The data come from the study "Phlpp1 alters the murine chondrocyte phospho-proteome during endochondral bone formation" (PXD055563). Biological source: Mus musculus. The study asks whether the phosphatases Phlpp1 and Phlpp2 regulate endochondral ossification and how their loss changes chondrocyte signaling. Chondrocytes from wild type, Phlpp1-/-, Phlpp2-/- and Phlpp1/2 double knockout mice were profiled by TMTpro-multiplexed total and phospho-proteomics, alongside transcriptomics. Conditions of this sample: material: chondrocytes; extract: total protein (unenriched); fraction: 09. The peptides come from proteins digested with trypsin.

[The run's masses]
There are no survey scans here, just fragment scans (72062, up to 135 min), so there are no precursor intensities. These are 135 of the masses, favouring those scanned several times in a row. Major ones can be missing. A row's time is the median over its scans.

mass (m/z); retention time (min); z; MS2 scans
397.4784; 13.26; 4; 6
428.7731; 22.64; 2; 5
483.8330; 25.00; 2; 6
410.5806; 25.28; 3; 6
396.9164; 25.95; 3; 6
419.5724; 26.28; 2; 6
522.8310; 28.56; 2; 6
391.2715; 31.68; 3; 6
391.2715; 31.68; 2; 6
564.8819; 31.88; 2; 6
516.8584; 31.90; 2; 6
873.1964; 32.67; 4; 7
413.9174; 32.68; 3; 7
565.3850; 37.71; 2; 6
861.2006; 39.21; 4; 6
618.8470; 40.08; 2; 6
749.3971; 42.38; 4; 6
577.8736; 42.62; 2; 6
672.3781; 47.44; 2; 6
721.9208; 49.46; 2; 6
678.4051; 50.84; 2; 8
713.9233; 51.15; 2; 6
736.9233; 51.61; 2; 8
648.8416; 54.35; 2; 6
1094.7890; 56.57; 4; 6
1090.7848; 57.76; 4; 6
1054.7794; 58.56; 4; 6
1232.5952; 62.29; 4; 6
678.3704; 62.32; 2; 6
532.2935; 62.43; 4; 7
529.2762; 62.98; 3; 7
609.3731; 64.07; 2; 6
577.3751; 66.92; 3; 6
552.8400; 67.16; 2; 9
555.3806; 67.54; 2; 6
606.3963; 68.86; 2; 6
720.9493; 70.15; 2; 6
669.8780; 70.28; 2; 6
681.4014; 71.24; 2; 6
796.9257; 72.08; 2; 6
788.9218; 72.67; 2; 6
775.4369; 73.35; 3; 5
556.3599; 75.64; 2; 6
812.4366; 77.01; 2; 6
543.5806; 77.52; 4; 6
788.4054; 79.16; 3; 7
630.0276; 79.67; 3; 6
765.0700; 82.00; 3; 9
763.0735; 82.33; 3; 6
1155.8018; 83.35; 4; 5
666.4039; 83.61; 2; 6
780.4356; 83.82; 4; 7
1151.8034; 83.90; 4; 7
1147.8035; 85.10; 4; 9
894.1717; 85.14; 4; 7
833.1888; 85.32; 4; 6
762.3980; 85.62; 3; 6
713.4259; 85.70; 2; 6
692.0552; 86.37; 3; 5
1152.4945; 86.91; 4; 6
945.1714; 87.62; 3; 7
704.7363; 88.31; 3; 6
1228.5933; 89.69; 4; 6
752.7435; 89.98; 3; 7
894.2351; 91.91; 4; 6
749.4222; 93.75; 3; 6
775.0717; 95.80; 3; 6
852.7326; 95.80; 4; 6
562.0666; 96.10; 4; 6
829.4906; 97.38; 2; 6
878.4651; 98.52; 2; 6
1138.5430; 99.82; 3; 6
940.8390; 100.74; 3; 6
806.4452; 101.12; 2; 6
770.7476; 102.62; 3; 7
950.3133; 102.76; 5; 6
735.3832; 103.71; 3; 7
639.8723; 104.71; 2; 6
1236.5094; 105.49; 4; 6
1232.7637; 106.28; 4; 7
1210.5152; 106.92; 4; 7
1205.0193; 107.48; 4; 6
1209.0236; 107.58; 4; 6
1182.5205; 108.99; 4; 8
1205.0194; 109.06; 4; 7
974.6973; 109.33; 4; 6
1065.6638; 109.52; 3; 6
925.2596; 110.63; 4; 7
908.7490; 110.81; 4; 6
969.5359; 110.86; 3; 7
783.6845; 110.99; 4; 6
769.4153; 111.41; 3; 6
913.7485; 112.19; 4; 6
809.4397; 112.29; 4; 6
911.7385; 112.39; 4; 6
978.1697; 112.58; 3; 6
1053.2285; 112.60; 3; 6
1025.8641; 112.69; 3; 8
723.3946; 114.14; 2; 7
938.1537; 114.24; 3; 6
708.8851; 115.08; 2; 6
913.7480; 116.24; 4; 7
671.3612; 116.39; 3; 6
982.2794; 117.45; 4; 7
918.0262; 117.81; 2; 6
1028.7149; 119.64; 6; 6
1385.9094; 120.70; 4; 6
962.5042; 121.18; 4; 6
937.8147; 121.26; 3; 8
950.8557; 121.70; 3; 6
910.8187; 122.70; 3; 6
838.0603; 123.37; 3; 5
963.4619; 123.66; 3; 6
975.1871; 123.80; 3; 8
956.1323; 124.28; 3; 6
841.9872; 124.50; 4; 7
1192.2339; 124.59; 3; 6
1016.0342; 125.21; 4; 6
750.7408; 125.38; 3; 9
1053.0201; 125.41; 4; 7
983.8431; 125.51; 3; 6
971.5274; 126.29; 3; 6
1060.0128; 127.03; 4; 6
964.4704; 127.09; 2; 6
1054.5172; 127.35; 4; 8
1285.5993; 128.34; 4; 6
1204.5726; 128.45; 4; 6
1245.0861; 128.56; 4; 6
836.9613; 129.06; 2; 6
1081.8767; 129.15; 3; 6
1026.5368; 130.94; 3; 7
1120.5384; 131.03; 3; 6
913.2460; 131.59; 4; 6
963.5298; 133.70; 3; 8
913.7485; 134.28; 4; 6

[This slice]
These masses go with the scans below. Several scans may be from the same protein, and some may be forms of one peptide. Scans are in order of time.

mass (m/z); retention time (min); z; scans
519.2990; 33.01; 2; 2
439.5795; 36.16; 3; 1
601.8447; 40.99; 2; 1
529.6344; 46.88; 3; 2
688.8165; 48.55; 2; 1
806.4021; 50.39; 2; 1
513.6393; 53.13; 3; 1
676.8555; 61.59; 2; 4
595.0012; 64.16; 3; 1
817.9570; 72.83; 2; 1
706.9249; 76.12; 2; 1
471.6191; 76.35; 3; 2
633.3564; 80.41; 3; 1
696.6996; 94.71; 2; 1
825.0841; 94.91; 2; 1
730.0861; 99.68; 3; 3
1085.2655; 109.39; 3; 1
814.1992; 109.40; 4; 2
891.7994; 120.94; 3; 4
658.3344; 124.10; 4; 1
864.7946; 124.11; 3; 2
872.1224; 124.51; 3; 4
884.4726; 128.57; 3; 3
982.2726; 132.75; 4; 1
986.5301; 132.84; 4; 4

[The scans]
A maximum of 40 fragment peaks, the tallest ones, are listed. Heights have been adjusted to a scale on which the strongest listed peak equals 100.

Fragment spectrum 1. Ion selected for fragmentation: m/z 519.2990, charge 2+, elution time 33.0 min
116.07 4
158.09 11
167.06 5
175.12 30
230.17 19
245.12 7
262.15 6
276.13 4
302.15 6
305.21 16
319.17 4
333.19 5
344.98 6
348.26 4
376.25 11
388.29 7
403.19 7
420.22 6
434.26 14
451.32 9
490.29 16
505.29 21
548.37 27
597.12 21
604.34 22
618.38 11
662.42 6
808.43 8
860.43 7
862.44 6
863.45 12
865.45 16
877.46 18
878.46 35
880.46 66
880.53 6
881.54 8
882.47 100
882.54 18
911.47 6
Likeliest peptide: [+304.2071]-EAITGSR, 0.99
From: Lysyl oxidase homolog 2 (Loxl2, P58022)
What each peak is: 175.12 y1; 604.34 y6; 505.29 b2; 305.21 whole tag; 434.26 b1; 618.38 b3; 158.09 y1-NH3; 403.19 y4-NH3; 245.12 y2-NH3; 302.15 y3-NH3; 420.22 y4; 262.15 y2; 319.17 y3

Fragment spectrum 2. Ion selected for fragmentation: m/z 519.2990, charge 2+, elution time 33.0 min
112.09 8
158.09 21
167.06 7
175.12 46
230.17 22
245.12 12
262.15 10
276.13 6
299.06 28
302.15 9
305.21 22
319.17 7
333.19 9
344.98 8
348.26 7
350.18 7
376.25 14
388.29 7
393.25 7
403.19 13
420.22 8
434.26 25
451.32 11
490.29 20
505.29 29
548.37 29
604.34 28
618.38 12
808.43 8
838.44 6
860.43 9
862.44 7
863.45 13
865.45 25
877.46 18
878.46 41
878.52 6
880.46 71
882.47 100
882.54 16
Same precursor as scan 1 and at about the same time. The peaks in common include that scan's b1, b2, b3, y1, y2, y3, y4 and y6.
Likeliest peptide: [+304.2071]-EAITGSR, 0.99
From: Lysyl oxidase homolog 2 (Loxl2, P58022)
What each peak is: 175.12 y1; 505.29 b2; 604.34 y6; 434.26 b1; 305.21 whole tag; 158.09 y1-NH3; 403.19 y4-NH3; 618.38 b3; 245.12 y2-NH3; 262.15 y2; 302.15 y3-NH3; 112.09 imm R-NH3; 420.22 y4; 319.17 y3

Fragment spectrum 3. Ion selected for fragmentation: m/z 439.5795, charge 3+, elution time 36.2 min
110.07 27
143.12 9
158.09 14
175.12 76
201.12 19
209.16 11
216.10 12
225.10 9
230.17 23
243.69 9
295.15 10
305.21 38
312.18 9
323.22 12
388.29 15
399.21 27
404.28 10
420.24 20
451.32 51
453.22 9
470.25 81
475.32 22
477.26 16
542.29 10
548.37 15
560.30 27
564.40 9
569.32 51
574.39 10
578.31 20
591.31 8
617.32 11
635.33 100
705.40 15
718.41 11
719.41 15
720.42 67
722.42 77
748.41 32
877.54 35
Likeliest peptide: [+304.2071]-DGTGLVASHR, 0.99
From: Fibroblast growth factor receptor 3 (Fgfr3, Q61851)
What each peak is: 635.33 b4; 470.25 y4; 175.12 y1; 720.42 a5; 569.32 y5; 305.21 whole tag; 748.41 b5; 399.21 y3; 560.30 b3-H2O; 110.07 imm H; 578.31 b3; 420.24 b1; 477.26 b2; 158.09 y1-NH3; 216.10 internal GTG; 617.32 b4-H2O; 295.15 y2-NH3; 225.10 internal SH; 453.22 y4-NH3; 312.18 y2

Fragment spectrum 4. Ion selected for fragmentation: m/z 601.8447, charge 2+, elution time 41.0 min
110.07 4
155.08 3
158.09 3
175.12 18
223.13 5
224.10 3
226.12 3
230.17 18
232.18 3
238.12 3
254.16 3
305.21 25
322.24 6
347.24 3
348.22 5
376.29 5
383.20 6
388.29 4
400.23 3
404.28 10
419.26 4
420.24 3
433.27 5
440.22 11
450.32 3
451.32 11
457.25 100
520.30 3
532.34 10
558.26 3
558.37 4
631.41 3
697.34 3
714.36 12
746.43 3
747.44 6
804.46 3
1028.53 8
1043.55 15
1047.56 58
Likeliest peptide: [+304.2071]-VQVDGPQR, 0.99
From: Cysteine-rich motor neuron 1 protein (Crim1, Q9JLL0)
What each peak is: 457.25 y4; 305.21 whole tag; 175.12 y1; 440.22 y4-NH3; 404.28 b1; 532.34 b2; 383.20 y3-NH3; 376.29 a1; 746.43 b4; 155.08 internal GP; 158.09 y1-NH3; 226.12 internal PQ; 400.23 y3; 631.41 b3

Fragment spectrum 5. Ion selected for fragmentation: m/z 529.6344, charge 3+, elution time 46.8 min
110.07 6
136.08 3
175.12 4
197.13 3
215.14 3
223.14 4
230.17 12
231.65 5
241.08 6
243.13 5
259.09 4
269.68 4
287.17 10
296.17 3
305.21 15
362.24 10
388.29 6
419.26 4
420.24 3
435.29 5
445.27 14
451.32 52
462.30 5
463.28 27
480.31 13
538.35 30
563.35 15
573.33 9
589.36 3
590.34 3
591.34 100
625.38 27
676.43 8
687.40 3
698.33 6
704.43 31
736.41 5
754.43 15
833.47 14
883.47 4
Likeliest peptide: [+304.2071]-GTQLEESSK[+304.2071], 0.99
From: Ras association (RalGDS/AF-6) and pleckstrin homology domains 1 (Raph1, F2Z3U3)
What each peak is: 591.34 b3; 451.32 y1; 704.43 b4; 538.35 y2; 625.38 y3; 463.28 b2; 563.35 a3; 754.43 y4; 305.21 whole tag; 833.47 b5; 445.27 b2-H2O; 362.24 b1; 573.33 b3-H2O; 676.43 a4; 241.08 internal EE-H2O; 243.13 internal LE; 736.41 y4-H2O; 435.29 a2; 259.09 internal EE; 883.47 y5; 269.68 y2 2+; 687.40 b4-NH3; 215.14 internal LE-CO

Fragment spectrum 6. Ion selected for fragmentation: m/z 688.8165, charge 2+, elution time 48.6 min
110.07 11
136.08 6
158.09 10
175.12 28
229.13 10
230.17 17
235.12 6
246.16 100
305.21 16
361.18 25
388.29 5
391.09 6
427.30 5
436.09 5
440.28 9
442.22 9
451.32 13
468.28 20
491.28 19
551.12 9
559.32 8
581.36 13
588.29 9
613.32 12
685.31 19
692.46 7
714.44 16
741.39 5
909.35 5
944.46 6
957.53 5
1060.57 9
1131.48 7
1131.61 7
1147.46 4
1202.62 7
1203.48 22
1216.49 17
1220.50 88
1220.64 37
Likeliest peptide: [+304.2071]-YLC[+57.0215]C[+57.0215]DDAR, 0.99
From: Ras association (RalGDS/AF-6) and pleckstrin homology domains 1 (Raph1, F2Z3U3)
What each peak is: 246.16 y2; 175.12 y1; 361.18 y3; 468.28 b1; 305.21 whole tag; 581.36 b2; 158.09 y1-NH3; 229.13 y2-NH3; 551.12 internal C[+57.0215]C[+57.0215]DD; 440.28 a1; 1131.48 b6; 136.08 imm Y; 391.09 internal C[+57.0215]DD; 436.09 internal C[+57.0215]C[+57.0215]D; 741.39 b3; 909.35 y7

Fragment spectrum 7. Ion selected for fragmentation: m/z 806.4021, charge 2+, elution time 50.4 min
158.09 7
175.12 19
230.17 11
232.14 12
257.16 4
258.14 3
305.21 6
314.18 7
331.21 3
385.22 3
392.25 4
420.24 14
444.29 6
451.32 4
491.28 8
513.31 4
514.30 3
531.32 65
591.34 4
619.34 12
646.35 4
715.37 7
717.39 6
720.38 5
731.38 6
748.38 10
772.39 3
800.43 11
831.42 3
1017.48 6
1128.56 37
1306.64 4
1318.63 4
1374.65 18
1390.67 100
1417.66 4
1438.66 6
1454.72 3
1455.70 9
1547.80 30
Likeliest peptide: [+304.2071]-DAQEM[+15.9949]ADSLGVR, 0.99
From: Eukaryotic translation initiation factor 5B (Eif5b, Q05D44)
What each peak is: 531.32 y5; 1128.56 y11-CH4SO; 175.12 y1; 420.24 b1; 619.34 b3; 800.43 y8-CH4SO; 748.38 b4; 491.28 b2; 158.09 y1-NH3; 314.18 y3-NH3; 717.39 y7; 305.21 whole tag; 444.29 y4; 1017.48 b7-CH4SO; 720.38 a4; 591.34 a3; 392.25 a1; 513.31 y5-H2O; 257.16 y2-NH3; 646.35 y6; 514.30 y5-NH3; 331.21 y3; 831.42 b5-CH4SO; 258.14 internal SLG

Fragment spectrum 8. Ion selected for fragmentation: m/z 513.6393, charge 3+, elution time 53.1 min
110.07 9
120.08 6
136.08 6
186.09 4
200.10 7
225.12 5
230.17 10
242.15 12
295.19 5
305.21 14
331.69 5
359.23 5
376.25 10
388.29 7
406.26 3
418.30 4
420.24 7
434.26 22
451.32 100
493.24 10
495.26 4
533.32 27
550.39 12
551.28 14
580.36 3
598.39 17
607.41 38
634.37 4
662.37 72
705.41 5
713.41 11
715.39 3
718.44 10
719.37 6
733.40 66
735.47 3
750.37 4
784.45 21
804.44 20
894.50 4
Likeliest peptide: [+304.2071]-EVEAAQGVK[+304.2071], 0.99
From: Eukaryotic translation initiation factor 5B (Eif5b, Q05D44)
What each peak is: 451.32 y1; 662.37 b3; 733.40 b4; 607.41 y3; 533.32 b2; 434.26 b1; 804.44 b5; 305.21 whole tag; 550.39 y2; 718.44 y4-NH3; 200.10 internal AQ; 705.41 a4; 186.09 internal QG; 634.37 a3; 735.47 y4; 406.26 a1; 715.39 b4-H2O

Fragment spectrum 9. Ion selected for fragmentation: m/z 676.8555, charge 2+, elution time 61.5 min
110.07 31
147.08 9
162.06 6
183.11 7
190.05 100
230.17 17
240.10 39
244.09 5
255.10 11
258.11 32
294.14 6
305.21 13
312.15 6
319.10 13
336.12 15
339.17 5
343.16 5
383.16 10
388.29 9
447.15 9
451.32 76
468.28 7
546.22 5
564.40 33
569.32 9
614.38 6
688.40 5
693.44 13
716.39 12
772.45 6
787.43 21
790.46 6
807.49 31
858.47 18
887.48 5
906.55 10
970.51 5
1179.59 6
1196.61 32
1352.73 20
Likeliest peptide: [+42.0106]-M[+15.9949]EQVNELK[+304.2071], 0.99
From: Stress-induced-phosphoprotein 1 (Stip1, Q60864)
What each peak is: 190.05 b1; 451.32 y1; 240.10 internal EQ-H2O; 564.40 y2; 258.11 internal EQ; 807.49 y4; 319.10 b2; 305.21 whole tag; 693.44 y3; 255.10 b2-CH4SO; 906.55 y5; 383.16 b3-CH4SO; 447.15 b3; 162.06 a1; 790.46 y4-NH3; 546.22 b4; 244.09 internal NE; 343.16 internal VNE

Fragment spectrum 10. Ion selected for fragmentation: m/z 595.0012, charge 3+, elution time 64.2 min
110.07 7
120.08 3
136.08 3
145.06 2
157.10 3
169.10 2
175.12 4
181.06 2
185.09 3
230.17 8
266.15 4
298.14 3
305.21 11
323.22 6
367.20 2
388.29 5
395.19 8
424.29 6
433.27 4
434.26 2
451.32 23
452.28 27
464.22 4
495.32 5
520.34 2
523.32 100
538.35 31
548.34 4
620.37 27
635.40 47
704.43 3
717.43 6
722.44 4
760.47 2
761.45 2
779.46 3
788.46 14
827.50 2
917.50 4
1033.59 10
Likeliest peptide: [+304.2071]-FAPPAESGSPSK[+304.2071], 0.99
From: Ras association (RalGDS/AF-6) and pleckstrin homology domains 1 (Raph1, F2Z3U3)
What each peak is: 523.32 b2; 635.40 y3; 538.35 y2; 452.28 b1; 620.37 b3; 451.32 y1; 788.46 b5; 305.21 whole tag; 395.19 internal PPAE; 717.43 b4; 424.29 a1; 495.32 a2; 266.15 internal APP; 722.44 y4; 917.50 b6; 298.14 internal PAE; 120.08 imm F; 185.09 internal SP; 157.10 internal SP-CO; 704.43 y4-H2O; 779.46 y5; 520.34 y2-H2O; 761.45 y5-H2O; 145.06 internal SG; 169.10 internal AP; 760.47 a5

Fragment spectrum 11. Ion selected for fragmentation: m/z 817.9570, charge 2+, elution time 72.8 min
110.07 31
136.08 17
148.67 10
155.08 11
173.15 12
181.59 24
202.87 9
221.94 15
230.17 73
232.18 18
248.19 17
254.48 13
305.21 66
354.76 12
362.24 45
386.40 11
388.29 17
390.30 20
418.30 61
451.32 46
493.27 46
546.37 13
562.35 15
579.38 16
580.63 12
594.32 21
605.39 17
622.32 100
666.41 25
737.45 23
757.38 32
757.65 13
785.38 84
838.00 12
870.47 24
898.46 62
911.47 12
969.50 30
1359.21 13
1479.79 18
Likeliest peptide: [+304.2071]-GMEYLASQK[+304.2071], 0.99
From: Fibroblast growth factor receptor 3 (Fgfr3, Q61851) (or a close relative)
What each peak is: 622.32 b3; 785.38 b4; 305.21 whole tag; 898.46 b5; 451.32 y1; 493.27 b2; 362.24 b1; 757.38 a4; 969.50 b6; 666.41 y3; 870.47 a5; 737.45 y4; 594.32 a3; 136.08 imm Y; 579.38 y2; 562.35 y2-NH3

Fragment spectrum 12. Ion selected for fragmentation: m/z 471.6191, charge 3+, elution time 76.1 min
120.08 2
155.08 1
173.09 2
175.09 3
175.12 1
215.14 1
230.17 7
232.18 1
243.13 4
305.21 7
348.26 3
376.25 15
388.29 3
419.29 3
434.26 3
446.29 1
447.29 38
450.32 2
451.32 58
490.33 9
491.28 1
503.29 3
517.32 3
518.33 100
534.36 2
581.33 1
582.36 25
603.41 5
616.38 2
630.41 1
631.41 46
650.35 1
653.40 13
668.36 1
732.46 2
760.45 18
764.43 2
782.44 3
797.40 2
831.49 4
Likeliest peptide: [+304.2071]-AAALEAMK[+304.2071], 0.99
From: Stress-induced-phosphoprotein 1 (Stip1, Q60864)
What each peak is: 518.33 b3; 451.32 y1; 631.41 b4; 447.29 b2; 582.36 y2; 760.45 b5; 376.25 b1; 653.40 y3; 490.33 a3; 305.21 whole tag; 603.41 a4; 831.49 b6; 243.13 internal LE; 348.26 a1; 419.29 a2; 782.44 y4; 732.46 a5; 764.43 y4-H2O; 215.14 internal LE-CO

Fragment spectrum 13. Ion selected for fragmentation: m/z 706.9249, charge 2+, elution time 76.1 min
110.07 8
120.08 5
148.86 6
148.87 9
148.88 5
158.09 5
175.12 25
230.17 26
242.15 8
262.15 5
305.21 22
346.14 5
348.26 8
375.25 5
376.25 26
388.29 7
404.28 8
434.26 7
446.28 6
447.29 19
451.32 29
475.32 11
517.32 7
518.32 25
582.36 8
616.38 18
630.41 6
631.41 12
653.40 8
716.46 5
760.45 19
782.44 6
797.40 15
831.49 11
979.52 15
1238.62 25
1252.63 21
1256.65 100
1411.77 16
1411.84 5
The same neutral mass as scan 12, in a different charge state and at about the same time. Shared peaks include scan 12's b3, b4, b5, b6, y1, y2, y3 and y4.
Likeliest peptide: [+304.2071]-AAALEAMK[+304.2071], 0.99
From: Stress-induced-phosphoprotein 1 (Stip1, Q60864)
What each peak is: 451.32 y1; 376.25 b1; 518.32 b3; 305.21 whole tag; 447.29 b2; 760.45 b5; 631.41 b4; 831.49 b6; 582.36 y2; 348.26 a1; 653.40 y3; 782.44 y4

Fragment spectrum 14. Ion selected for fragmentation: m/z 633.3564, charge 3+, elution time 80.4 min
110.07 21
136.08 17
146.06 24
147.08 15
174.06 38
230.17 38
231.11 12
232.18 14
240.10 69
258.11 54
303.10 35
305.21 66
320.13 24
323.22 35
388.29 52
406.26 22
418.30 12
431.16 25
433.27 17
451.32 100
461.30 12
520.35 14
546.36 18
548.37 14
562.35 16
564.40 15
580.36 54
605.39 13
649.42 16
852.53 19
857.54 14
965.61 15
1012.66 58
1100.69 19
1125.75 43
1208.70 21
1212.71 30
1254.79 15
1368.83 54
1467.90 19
Likeliest peptide: [+42.0106]-MEQVNELK[+304.2071]EK[+304.2071], 0.99
From: Stress-induced-phosphoprotein 1 (Stip1, Q60864)
What each peak is: 451.32 y1; 240.10 internal EQ-H2O; 305.21 whole tag; 1012.66 y3; 1368.83 y6; 580.36 y2; 258.11 internal EQ; 1125.75 y4; 174.06 b1; 303.10 b2; 431.16 b3; 146.06 a1; 1467.90 y7; 562.35 y2-H2O; 1254.79 y5

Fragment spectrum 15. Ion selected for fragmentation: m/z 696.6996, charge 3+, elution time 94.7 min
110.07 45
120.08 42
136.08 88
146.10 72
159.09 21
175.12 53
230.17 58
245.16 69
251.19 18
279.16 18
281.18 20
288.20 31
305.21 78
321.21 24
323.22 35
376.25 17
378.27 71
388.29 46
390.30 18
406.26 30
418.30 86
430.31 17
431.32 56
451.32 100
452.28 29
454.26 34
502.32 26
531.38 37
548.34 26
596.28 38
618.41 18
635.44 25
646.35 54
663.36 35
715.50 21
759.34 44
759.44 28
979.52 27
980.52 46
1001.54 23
Likeliest peptide: unidentified

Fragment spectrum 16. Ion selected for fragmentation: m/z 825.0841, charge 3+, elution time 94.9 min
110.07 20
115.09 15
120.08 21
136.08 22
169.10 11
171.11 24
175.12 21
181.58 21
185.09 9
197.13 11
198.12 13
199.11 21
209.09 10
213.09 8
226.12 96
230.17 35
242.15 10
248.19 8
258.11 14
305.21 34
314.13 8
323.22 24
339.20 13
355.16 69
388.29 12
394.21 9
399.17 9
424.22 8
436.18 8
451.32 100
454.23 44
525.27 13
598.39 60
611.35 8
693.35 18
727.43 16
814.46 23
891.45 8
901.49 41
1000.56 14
Likeliest peptide: [+42.0106]-ADPTPQLDAPAPQEVSSEFK[+304.2071], 0.90
From: Solute carrier family 4 (anion exchanger), member 1, adaptor protein (Slc4a1ap, E9PX68)
What each peak is: 451.32 y1; 355.16 internal PQE; 598.39 y2; 454.23 internal PQLD; 901.49 y5; 305.21 whole tag; 814.46 y4; 120.08 imm F; 727.43 y3; 1000.56 y6; 339.20 internal PQL; 525.27 internal PQLDA; 394.21 internal PAPQ; 424.22 internal PTPQ; 314.13 internal DPT

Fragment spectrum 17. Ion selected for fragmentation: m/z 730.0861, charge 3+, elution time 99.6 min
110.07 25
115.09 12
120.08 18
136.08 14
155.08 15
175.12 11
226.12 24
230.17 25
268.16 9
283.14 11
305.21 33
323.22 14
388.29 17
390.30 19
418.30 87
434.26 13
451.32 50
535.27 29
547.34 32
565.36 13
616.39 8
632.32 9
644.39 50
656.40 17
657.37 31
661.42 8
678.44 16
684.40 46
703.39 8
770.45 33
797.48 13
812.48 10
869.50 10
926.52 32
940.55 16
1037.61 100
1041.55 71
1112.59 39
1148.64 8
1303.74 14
Likeliest peptide: [+304.2071]-LPEPAGGPQPGILGAVTGPR, 0.99
From: Forkhead box protein O4 (Foxo4, Q9WVH3)
What each peak is: 1037.61 y11; 418.30 b1; 644.39 b3; 770.45 y8; 305.21 whole tag; 926.52 b7; 657.37 y7; 226.12 internal PQ; 390.30 a1; 940.55 y10; 155.08 internal GP; 283.14 internal GPQ; 175.12 y1; 869.50 b6; 812.48 b5; 268.16 internal PGI; 1148.64 y12-NH3; 616.39 a3

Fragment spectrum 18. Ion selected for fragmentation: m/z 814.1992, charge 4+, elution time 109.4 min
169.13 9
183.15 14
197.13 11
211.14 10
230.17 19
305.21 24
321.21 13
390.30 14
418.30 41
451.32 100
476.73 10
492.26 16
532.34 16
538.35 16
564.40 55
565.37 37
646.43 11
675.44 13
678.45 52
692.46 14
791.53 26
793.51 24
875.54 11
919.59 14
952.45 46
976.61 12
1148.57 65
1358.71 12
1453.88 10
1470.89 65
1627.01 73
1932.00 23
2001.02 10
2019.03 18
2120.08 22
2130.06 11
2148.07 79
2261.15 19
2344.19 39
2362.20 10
Likeliest peptide: [+304.2071]-LFILQGPEEDREAESELTVTQLK[+304.2071], 0.99
From: Solute carrier family 4 (anion exchanger), member 1, adaptor protein (Slc4a1ap, E9PX68)
What each peak is: 451.32 y1; 2148.07 b16; 564.40 y2; 678.45 b3; 418.30 b1; 2344.19 b18-H2O; 565.37 b2; 791.53 b4; 305.21 whole tag; 793.51 y4; 1932.00 b14; 2120.08 a16; 2261.15 b17; 2019.03 b15; 919.59 b5; 390.30 a1; 692.46 y3; 675.44 y3-NH3; 976.61 b6; 2130.06 b16-H2O; 2001.02 b15-H2O; 2362.20 b18

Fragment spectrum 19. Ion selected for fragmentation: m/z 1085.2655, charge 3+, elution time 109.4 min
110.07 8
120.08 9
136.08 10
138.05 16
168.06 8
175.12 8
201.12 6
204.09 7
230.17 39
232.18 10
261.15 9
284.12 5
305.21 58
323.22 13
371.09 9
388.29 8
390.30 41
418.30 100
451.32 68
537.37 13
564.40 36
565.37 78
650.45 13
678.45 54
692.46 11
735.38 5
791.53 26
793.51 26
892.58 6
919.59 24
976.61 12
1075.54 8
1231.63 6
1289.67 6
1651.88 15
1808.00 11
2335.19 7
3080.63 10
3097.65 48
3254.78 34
The same neutral mass as scan 18, at another charge and at about the same time. Recurring here: scan 18's b3, b4, b5, b6, y1, y2, y3 and y4.
Likeliest peptide: [+304.2071]-LFILQGPEEDREAESELTVTQLK[+304.2071], 0.99
From: Solute carrier family 4 (anion exchanger), member 1, adaptor protein (Slc4a1ap, E9PX68)
What each peak is: 418.30 b1; 565.37 b2; 451.32 y1; 305.21 whole tag; 678.45 b3; 390.30 a1; 564.40 y2; 791.53 b4; 793.51 y4; 919.59 b5; 650.45 a3; 537.37 a2; 976.61 b6; 1808.00 y13; 692.46 y3; 120.08 imm F; 2335.19 y18; 201.12 internal TV; 892.58 y5; 284.12 internal GPE

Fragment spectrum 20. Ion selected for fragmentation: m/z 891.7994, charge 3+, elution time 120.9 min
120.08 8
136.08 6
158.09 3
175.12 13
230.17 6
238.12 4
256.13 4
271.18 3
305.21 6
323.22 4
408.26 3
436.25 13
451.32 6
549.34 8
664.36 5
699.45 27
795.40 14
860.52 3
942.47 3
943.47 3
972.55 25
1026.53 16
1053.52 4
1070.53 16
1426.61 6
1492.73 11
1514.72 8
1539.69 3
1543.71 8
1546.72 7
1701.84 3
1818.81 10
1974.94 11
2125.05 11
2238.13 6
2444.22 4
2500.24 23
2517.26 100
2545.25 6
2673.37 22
Likeliest peptide: [+304.2071]-MLPTIIADNAGYDSADLVAQLR + a sodium ion in place of a proton (+21.982 Da) (site open), 0.40 / another sequence or form, 0.60
From: T-complex protein 1 subunit beta (Cct2, P80314), if the peptide is right
What each peak is: 699.45 y6; 972.55 y9; 2673.37 precursor; 175.12 y1; 436.25 b1; 1974.94 b16; 1492.73 y14; 2125.05 y20; 549.34 b2; 136.08 imm Y; 305.21 whole tag; 2238.13 y21; 408.26 a1; 158.09 y1-NH3; 860.52 b5; 1701.84 b13; 271.18 y2-NH3

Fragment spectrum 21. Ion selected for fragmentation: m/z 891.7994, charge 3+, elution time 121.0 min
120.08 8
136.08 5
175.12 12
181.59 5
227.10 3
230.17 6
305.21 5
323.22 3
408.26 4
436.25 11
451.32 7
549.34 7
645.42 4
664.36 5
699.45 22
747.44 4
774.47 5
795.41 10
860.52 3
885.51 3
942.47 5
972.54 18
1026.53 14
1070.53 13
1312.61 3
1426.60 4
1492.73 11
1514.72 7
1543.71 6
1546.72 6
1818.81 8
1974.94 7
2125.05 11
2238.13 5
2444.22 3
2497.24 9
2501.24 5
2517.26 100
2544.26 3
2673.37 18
Likeliest peptide: [+304.2071]-MLPTIIADNAGYDSADLVAQLR, carrying a sodium ion in place of a proton (+21.982 Da) at an undetermined site, 0.40 / another sequence or form, 0.60
From: T-complex protein 1 subunit beta (Cct2, P80314), if the peptide is right
What each peak is: 699.45 y6; 972.54 y9; 2673.37 precursor; 175.12 y1; 2125.05 y20; 1492.73 y14; 436.25 b1; 1974.94 b16; 549.34 b2; 305.21 whole tag; 2238.13 y21; 136.08 imm Y; 747.44 b4; 408.26 a1; 885.51 y8; 860.52 b5

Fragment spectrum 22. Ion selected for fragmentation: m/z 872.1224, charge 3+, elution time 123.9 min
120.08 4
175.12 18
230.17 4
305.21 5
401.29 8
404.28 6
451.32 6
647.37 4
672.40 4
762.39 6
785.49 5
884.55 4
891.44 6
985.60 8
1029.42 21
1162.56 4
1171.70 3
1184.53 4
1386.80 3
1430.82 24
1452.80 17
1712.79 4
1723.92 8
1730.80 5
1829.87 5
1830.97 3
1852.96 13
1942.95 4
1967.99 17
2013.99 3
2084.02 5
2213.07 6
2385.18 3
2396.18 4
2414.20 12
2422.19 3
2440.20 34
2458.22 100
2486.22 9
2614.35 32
Likeliest peptide: [+304.2071]-VQDDEVGDGTTSVTVLAAELLR with a sodium ion in place of a proton (+21.982 Da); the site is not settled, 0.90
From: T-complex protein 1 subunit beta (Cct2, P80314)
What each peak is: 2614.35 precursor; 1430.82 y14; 175.12 y1; 1967.99 y19; 1852.96 y18; 401.29 y3; 1723.92 y17; 985.60 y9; 404.28 b1; 891.44 b5; 762.39 b4; 1829.87 b15; 785.49 y7; 1730.80 b14; 305.21 whole tag; 1712.79 b14-H2O; 672.40 y6; 1184.53 b8; 647.37 b3; 884.55 y8; 1942.95 b16; 1171.70 y11; 2013.99 b17

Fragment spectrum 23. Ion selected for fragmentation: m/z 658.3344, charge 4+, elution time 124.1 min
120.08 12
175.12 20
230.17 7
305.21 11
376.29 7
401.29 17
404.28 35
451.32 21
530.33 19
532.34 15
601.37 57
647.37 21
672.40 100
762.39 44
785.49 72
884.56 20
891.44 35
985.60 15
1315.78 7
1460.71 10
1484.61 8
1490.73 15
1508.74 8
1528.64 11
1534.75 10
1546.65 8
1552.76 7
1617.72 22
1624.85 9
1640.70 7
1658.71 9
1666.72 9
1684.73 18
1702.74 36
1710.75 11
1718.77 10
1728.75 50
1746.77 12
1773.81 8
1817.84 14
Relative to scan 22, this peptide measures about 15.96 Da heavier. Shared peaks include that scan's b4, b5, y1, y3, y6, y7, y8 and y9. Moved by the same mass: scan 22's b14 to 1746.77.
Likeliest peptide: [+304.2071]-VQDDEVGDGTTSVTVLAAELLR + a calcium ion in place of two protons (+37.947 Da) (site open), 0.90
From: T-complex protein 1 subunit beta (Cct2, P80314)
What each peak is: 672.40 y6; 785.49 y7; 601.37 y5; 1728.75 b14-H2O; 762.39 b4; 404.28 b1; 891.44 b5; 647.37 b3; 175.12 y1; 884.56 y8; 530.33 y4; 401.29 y3; 532.34 b2; 985.60 y9; 1746.77 b14; 305.21 whole tag; 1528.64 b12-H2O; 1718.77 a14; 1546.65 b12; 376.29 a1

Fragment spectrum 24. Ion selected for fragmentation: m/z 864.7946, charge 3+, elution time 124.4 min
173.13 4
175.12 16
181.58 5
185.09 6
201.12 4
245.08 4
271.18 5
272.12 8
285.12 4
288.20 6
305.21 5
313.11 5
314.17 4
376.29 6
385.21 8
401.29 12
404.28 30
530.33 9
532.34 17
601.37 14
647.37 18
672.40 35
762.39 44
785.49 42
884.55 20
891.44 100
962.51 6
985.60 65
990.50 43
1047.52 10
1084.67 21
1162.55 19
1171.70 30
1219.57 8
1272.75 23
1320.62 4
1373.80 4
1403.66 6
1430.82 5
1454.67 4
Compared with scan 22, this peptide measures about 21.98 Da lighter. Recurring here: scan 22's y1, y3, y6, y7, y8, y9, y11 and y14. Shifted by that mass: that scan's b8 to 1162.55.
Likeliest peptide: [+304.2071]-VQDDEVGDGTTSVTVLAAELLR, 0.99
From: T-complex protein 1 subunit beta (Cct2, P80314)
What each peak is: 891.44 b5; 985.60 y9; 762.39 b4; 990.50 b6; 785.49 y7; 672.40 y6; 1171.70 y11; 404.28 b1; 1272.75 y12; 1084.67 y10; 884.55 y8; 1162.55 b8; 647.37 b3; 532.34 b2; 175.12 y1; 601.37 y5; 401.29 y3; 1047.52 b7; 530.33 y4; 385.21 internal LAAE; 1219.57 b9; 272.12 internal VGD; 962.51 a6; 376.29 a1; 1403.66 b11-H2O; 288.20 y2; 271.18 y2-NH3; 1430.82 y14; 305.21 whole tag; 1373.80 y13; 201.12 internal VT; 1320.62 b10; 173.13 internal VT-CO; 314.17 internal AEL; 245.08 internal DE

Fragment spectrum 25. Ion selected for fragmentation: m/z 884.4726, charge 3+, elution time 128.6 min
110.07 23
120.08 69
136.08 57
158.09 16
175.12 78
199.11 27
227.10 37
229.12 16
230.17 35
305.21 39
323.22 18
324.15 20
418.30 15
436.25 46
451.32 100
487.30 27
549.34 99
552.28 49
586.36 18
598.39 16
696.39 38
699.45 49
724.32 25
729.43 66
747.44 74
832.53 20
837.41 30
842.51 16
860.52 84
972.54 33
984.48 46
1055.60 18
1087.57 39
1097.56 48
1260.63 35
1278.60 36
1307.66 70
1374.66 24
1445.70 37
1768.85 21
Likeliest peptide: [+304.2071]-MLPTIIADNAGYDSADLVAQLR, 0.99
From: T-complex protein 1 subunit beta (Cct2, P80314)
What each peak is: 549.34 b2; 860.52 b5; 175.12 y1; 747.44 b4; 1307.66 y12; 729.43 b4-H2O; 136.08 imm Y; 699.45 y6; 436.25 b1; 305.21 whole tag; 1087.57 y10; 972.54 y9; 199.11 internal PT; 487.30 y4; 832.53 a5; 586.36 y5; 229.12 internal DL; 842.51 b5-H2O; 158.09 y1-NH3

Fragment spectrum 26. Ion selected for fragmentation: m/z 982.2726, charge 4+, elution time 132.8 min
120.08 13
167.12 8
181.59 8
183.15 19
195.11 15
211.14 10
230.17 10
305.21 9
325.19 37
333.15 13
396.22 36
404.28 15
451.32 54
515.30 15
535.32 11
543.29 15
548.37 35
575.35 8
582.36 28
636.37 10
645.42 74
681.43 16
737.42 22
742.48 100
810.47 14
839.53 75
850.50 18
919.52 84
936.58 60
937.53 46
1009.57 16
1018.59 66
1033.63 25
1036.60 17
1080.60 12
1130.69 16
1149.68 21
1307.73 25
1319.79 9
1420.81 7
Likeliest peptide: [+304.2071]-VMTTLSVLLGVDLGSMDEEEEAATPPPPPPPK[+304.2071], 0.99
From: Stress-induced-phosphoprotein 1 (Stip1, Q60864)
What each peak is: 742.48 y4; 919.52 b6-H2O; 839.53 y5; 645.42 y3; 1018.59 b7-H2O; 936.58 y6; 451.32 y1; 937.53 b6; 548.37 y2; 1033.63 y7; 737.42 b4; 1149.68 b8; 850.50 b5; 1036.60 b7; 1130.69 y8; 404.28 b1; 195.11 internal PP; 535.32 b2; 636.37 b3; 1319.79 b10; 305.21 whole tag; 167.12 internal PP-CO

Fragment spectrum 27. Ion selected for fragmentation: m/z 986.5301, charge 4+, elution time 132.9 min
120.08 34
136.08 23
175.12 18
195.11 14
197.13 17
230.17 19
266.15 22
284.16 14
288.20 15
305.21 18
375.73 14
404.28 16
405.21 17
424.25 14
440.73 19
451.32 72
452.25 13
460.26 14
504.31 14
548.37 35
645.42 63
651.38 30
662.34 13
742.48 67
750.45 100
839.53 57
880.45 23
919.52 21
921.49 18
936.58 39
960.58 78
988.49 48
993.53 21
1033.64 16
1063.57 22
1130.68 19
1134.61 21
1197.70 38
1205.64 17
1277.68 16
Likeliest peptide: [+304.2071]-VMTTLSVLLGVDLGSM[+15.9949]DEEEEAATPPPPPPPK[+304.2071] via the M+1 peak, 0.75 / [+304.2071]-VM[+15.9949]TTLSVLLGVDLGSMDEEEEAATPPPPPPPK[+304.2071] via the M+1 peak, 0.15
From: Stress-induced-phosphoprotein 1 (Stip1, Q60864)
What each peak is, taking the likeliest candidate: 451.32 y1; 742.48 y4; 645.42 y3; 839.53 y5; 936.58 y6; 548.37 y2; 919.52 b6-H2O; 1130.68 y8; 305.21 whole tag; 404.28 b1; 1033.64 y7

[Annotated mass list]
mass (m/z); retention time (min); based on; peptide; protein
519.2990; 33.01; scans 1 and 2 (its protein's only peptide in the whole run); [+304.2071]-EAITGSR; Loxl2 (rests on one peptide)
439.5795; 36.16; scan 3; [+304.2071]-DGTGLVASHR; Fgfr3
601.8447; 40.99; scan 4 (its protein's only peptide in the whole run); [+304.2071]-VQVDGPQR; Crim1 (rests on one peptide)
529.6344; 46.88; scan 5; [+304.2071]-GTQLEESSK[+304.2071]; Raph1
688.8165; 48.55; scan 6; [+304.2071]-YLC[+57.0215]C[+57.0215]DDAR; Raph1
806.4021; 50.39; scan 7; [+304.2071]-DAQEM[+15.9949]ADSLGVR; Eif5b
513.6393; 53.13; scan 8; [+304.2071]-EVEAAQGVK[+304.2071]; Eif5b
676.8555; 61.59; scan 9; [+42.0106]-M[+15.9949]EQVNELK[+304.2071]; Stip1
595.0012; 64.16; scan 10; [+304.2071]-FAPPAESGSPSK[+304.2071]; Raph1
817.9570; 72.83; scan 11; [+304.2071]-GMEYLASQK[+304.2071]; Fgfr3 (or a close relative)
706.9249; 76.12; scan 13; [+304.2071]-AAALEAMK[+304.2071]; Stip1
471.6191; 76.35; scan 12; [+304.2071]-AAALEAMK[+304.2071]; Stip1
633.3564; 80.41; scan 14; [+42.0106]-MEQVNELK[+304.2071]EK[+304.2071]; Stip1
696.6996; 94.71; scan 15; unknown; -
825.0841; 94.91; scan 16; [+42.0106]-ADPTPQLDAPAPQEVSSEFK[+304.2071]; Slc4a1ap
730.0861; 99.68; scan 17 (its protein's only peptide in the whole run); [+304.2071]-LPEPAGGPQPGILGAVTGPR; Foxo4 (rests on one peptide)
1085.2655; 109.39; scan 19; [+304.2071]-LFILQGPEEDREAESELTVTQLK[+304.2071]; Slc4a1ap
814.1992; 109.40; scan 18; [+304.2071]-LFILQGPEEDREAESELTVTQLK[+304.2071]; Slc4a1ap
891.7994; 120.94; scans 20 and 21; [+304.2071]-MLPTIIADNAGYDSADLVAQLR with a sodium ion in place of a proton (+21.982 Da); the site is not settled (only a guess); Cct2, if the peptide is right
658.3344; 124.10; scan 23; [+304.2071]-VQDDEVGDGTTSVTVLAAELLR, carrying a calcium ion in place of two protons (+37.947 Da) at an undetermined site; Cct2
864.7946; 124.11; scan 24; [+304.2071]-VQDDEVGDGTTSVTVLAAELLR; Cct2
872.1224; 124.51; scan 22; [+304.2071]-VQDDEVGDGTTSVTVLAAELLR + a sodium ion in place of a proton (+21.982 Da) (site open); Cct2
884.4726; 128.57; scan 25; [+304.2071]-MLPTIIADNAGYDSADLVAQLR; Cct2
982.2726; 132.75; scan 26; [+304.2071]-VMTTLSVLLGVDLGSMDEEEEAATPPPPPPPK[+304.2071]; Stip1
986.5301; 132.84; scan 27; [+304.2071]-VMTTLSVLLGVDLGSM[+15.9949]DEEEEAATPPPPPPPK[+304.2071] via the M+1 peak (site uncertain); Stip1

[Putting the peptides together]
- Scans 3 and 11: 2 peptides of Fibroblast growth factor receptor 3 (Fgfr3, Q61851). These scans cover residues 75-84 and 598-606 of its 801 residues. 1 of the peptides could also come from a close relative.
- Scans 5, 6 and 10: 3 peptides of Ras association (RalGDS/AF-6) and pleckstrin homology domains 1 (Raph1, F2Z3U3). These scans cover residues 485-492, 585-593 and 1019-1030 of its 1266 residues.
- Scans 7 and 8: 2 peptides of Eukaryotic translation initiation factor 5B (Eif5b, Q05D44). These scans cover residues 920-928 and 1040-1051 of its 1216 residues.
- Scans 9, 12, 13, 14, 26 and 27: 4 peptides of Stress-induced-phosphoprotein 1 (Stip1, Q60864). These scans cover residues 1-10, 175-206 and 435-442 of its 543 residues.
- Scans 16, 18 and 19: 2 peptides of Solute carrier family 4 (anion exchanger), member 1, adaptor protein (Slc4a1ap, E9PX68). These scans cover residues 2-21 and 217-239 of its 744 residues.
- Scans 22, 23, 24 and 25: 2 peptides of T-complex protein 1 subunit beta (Cct2, P80314). These scans cover residues 90-111 and 445-466 of its 535 residues. Scans 20 and 21 may belong here too.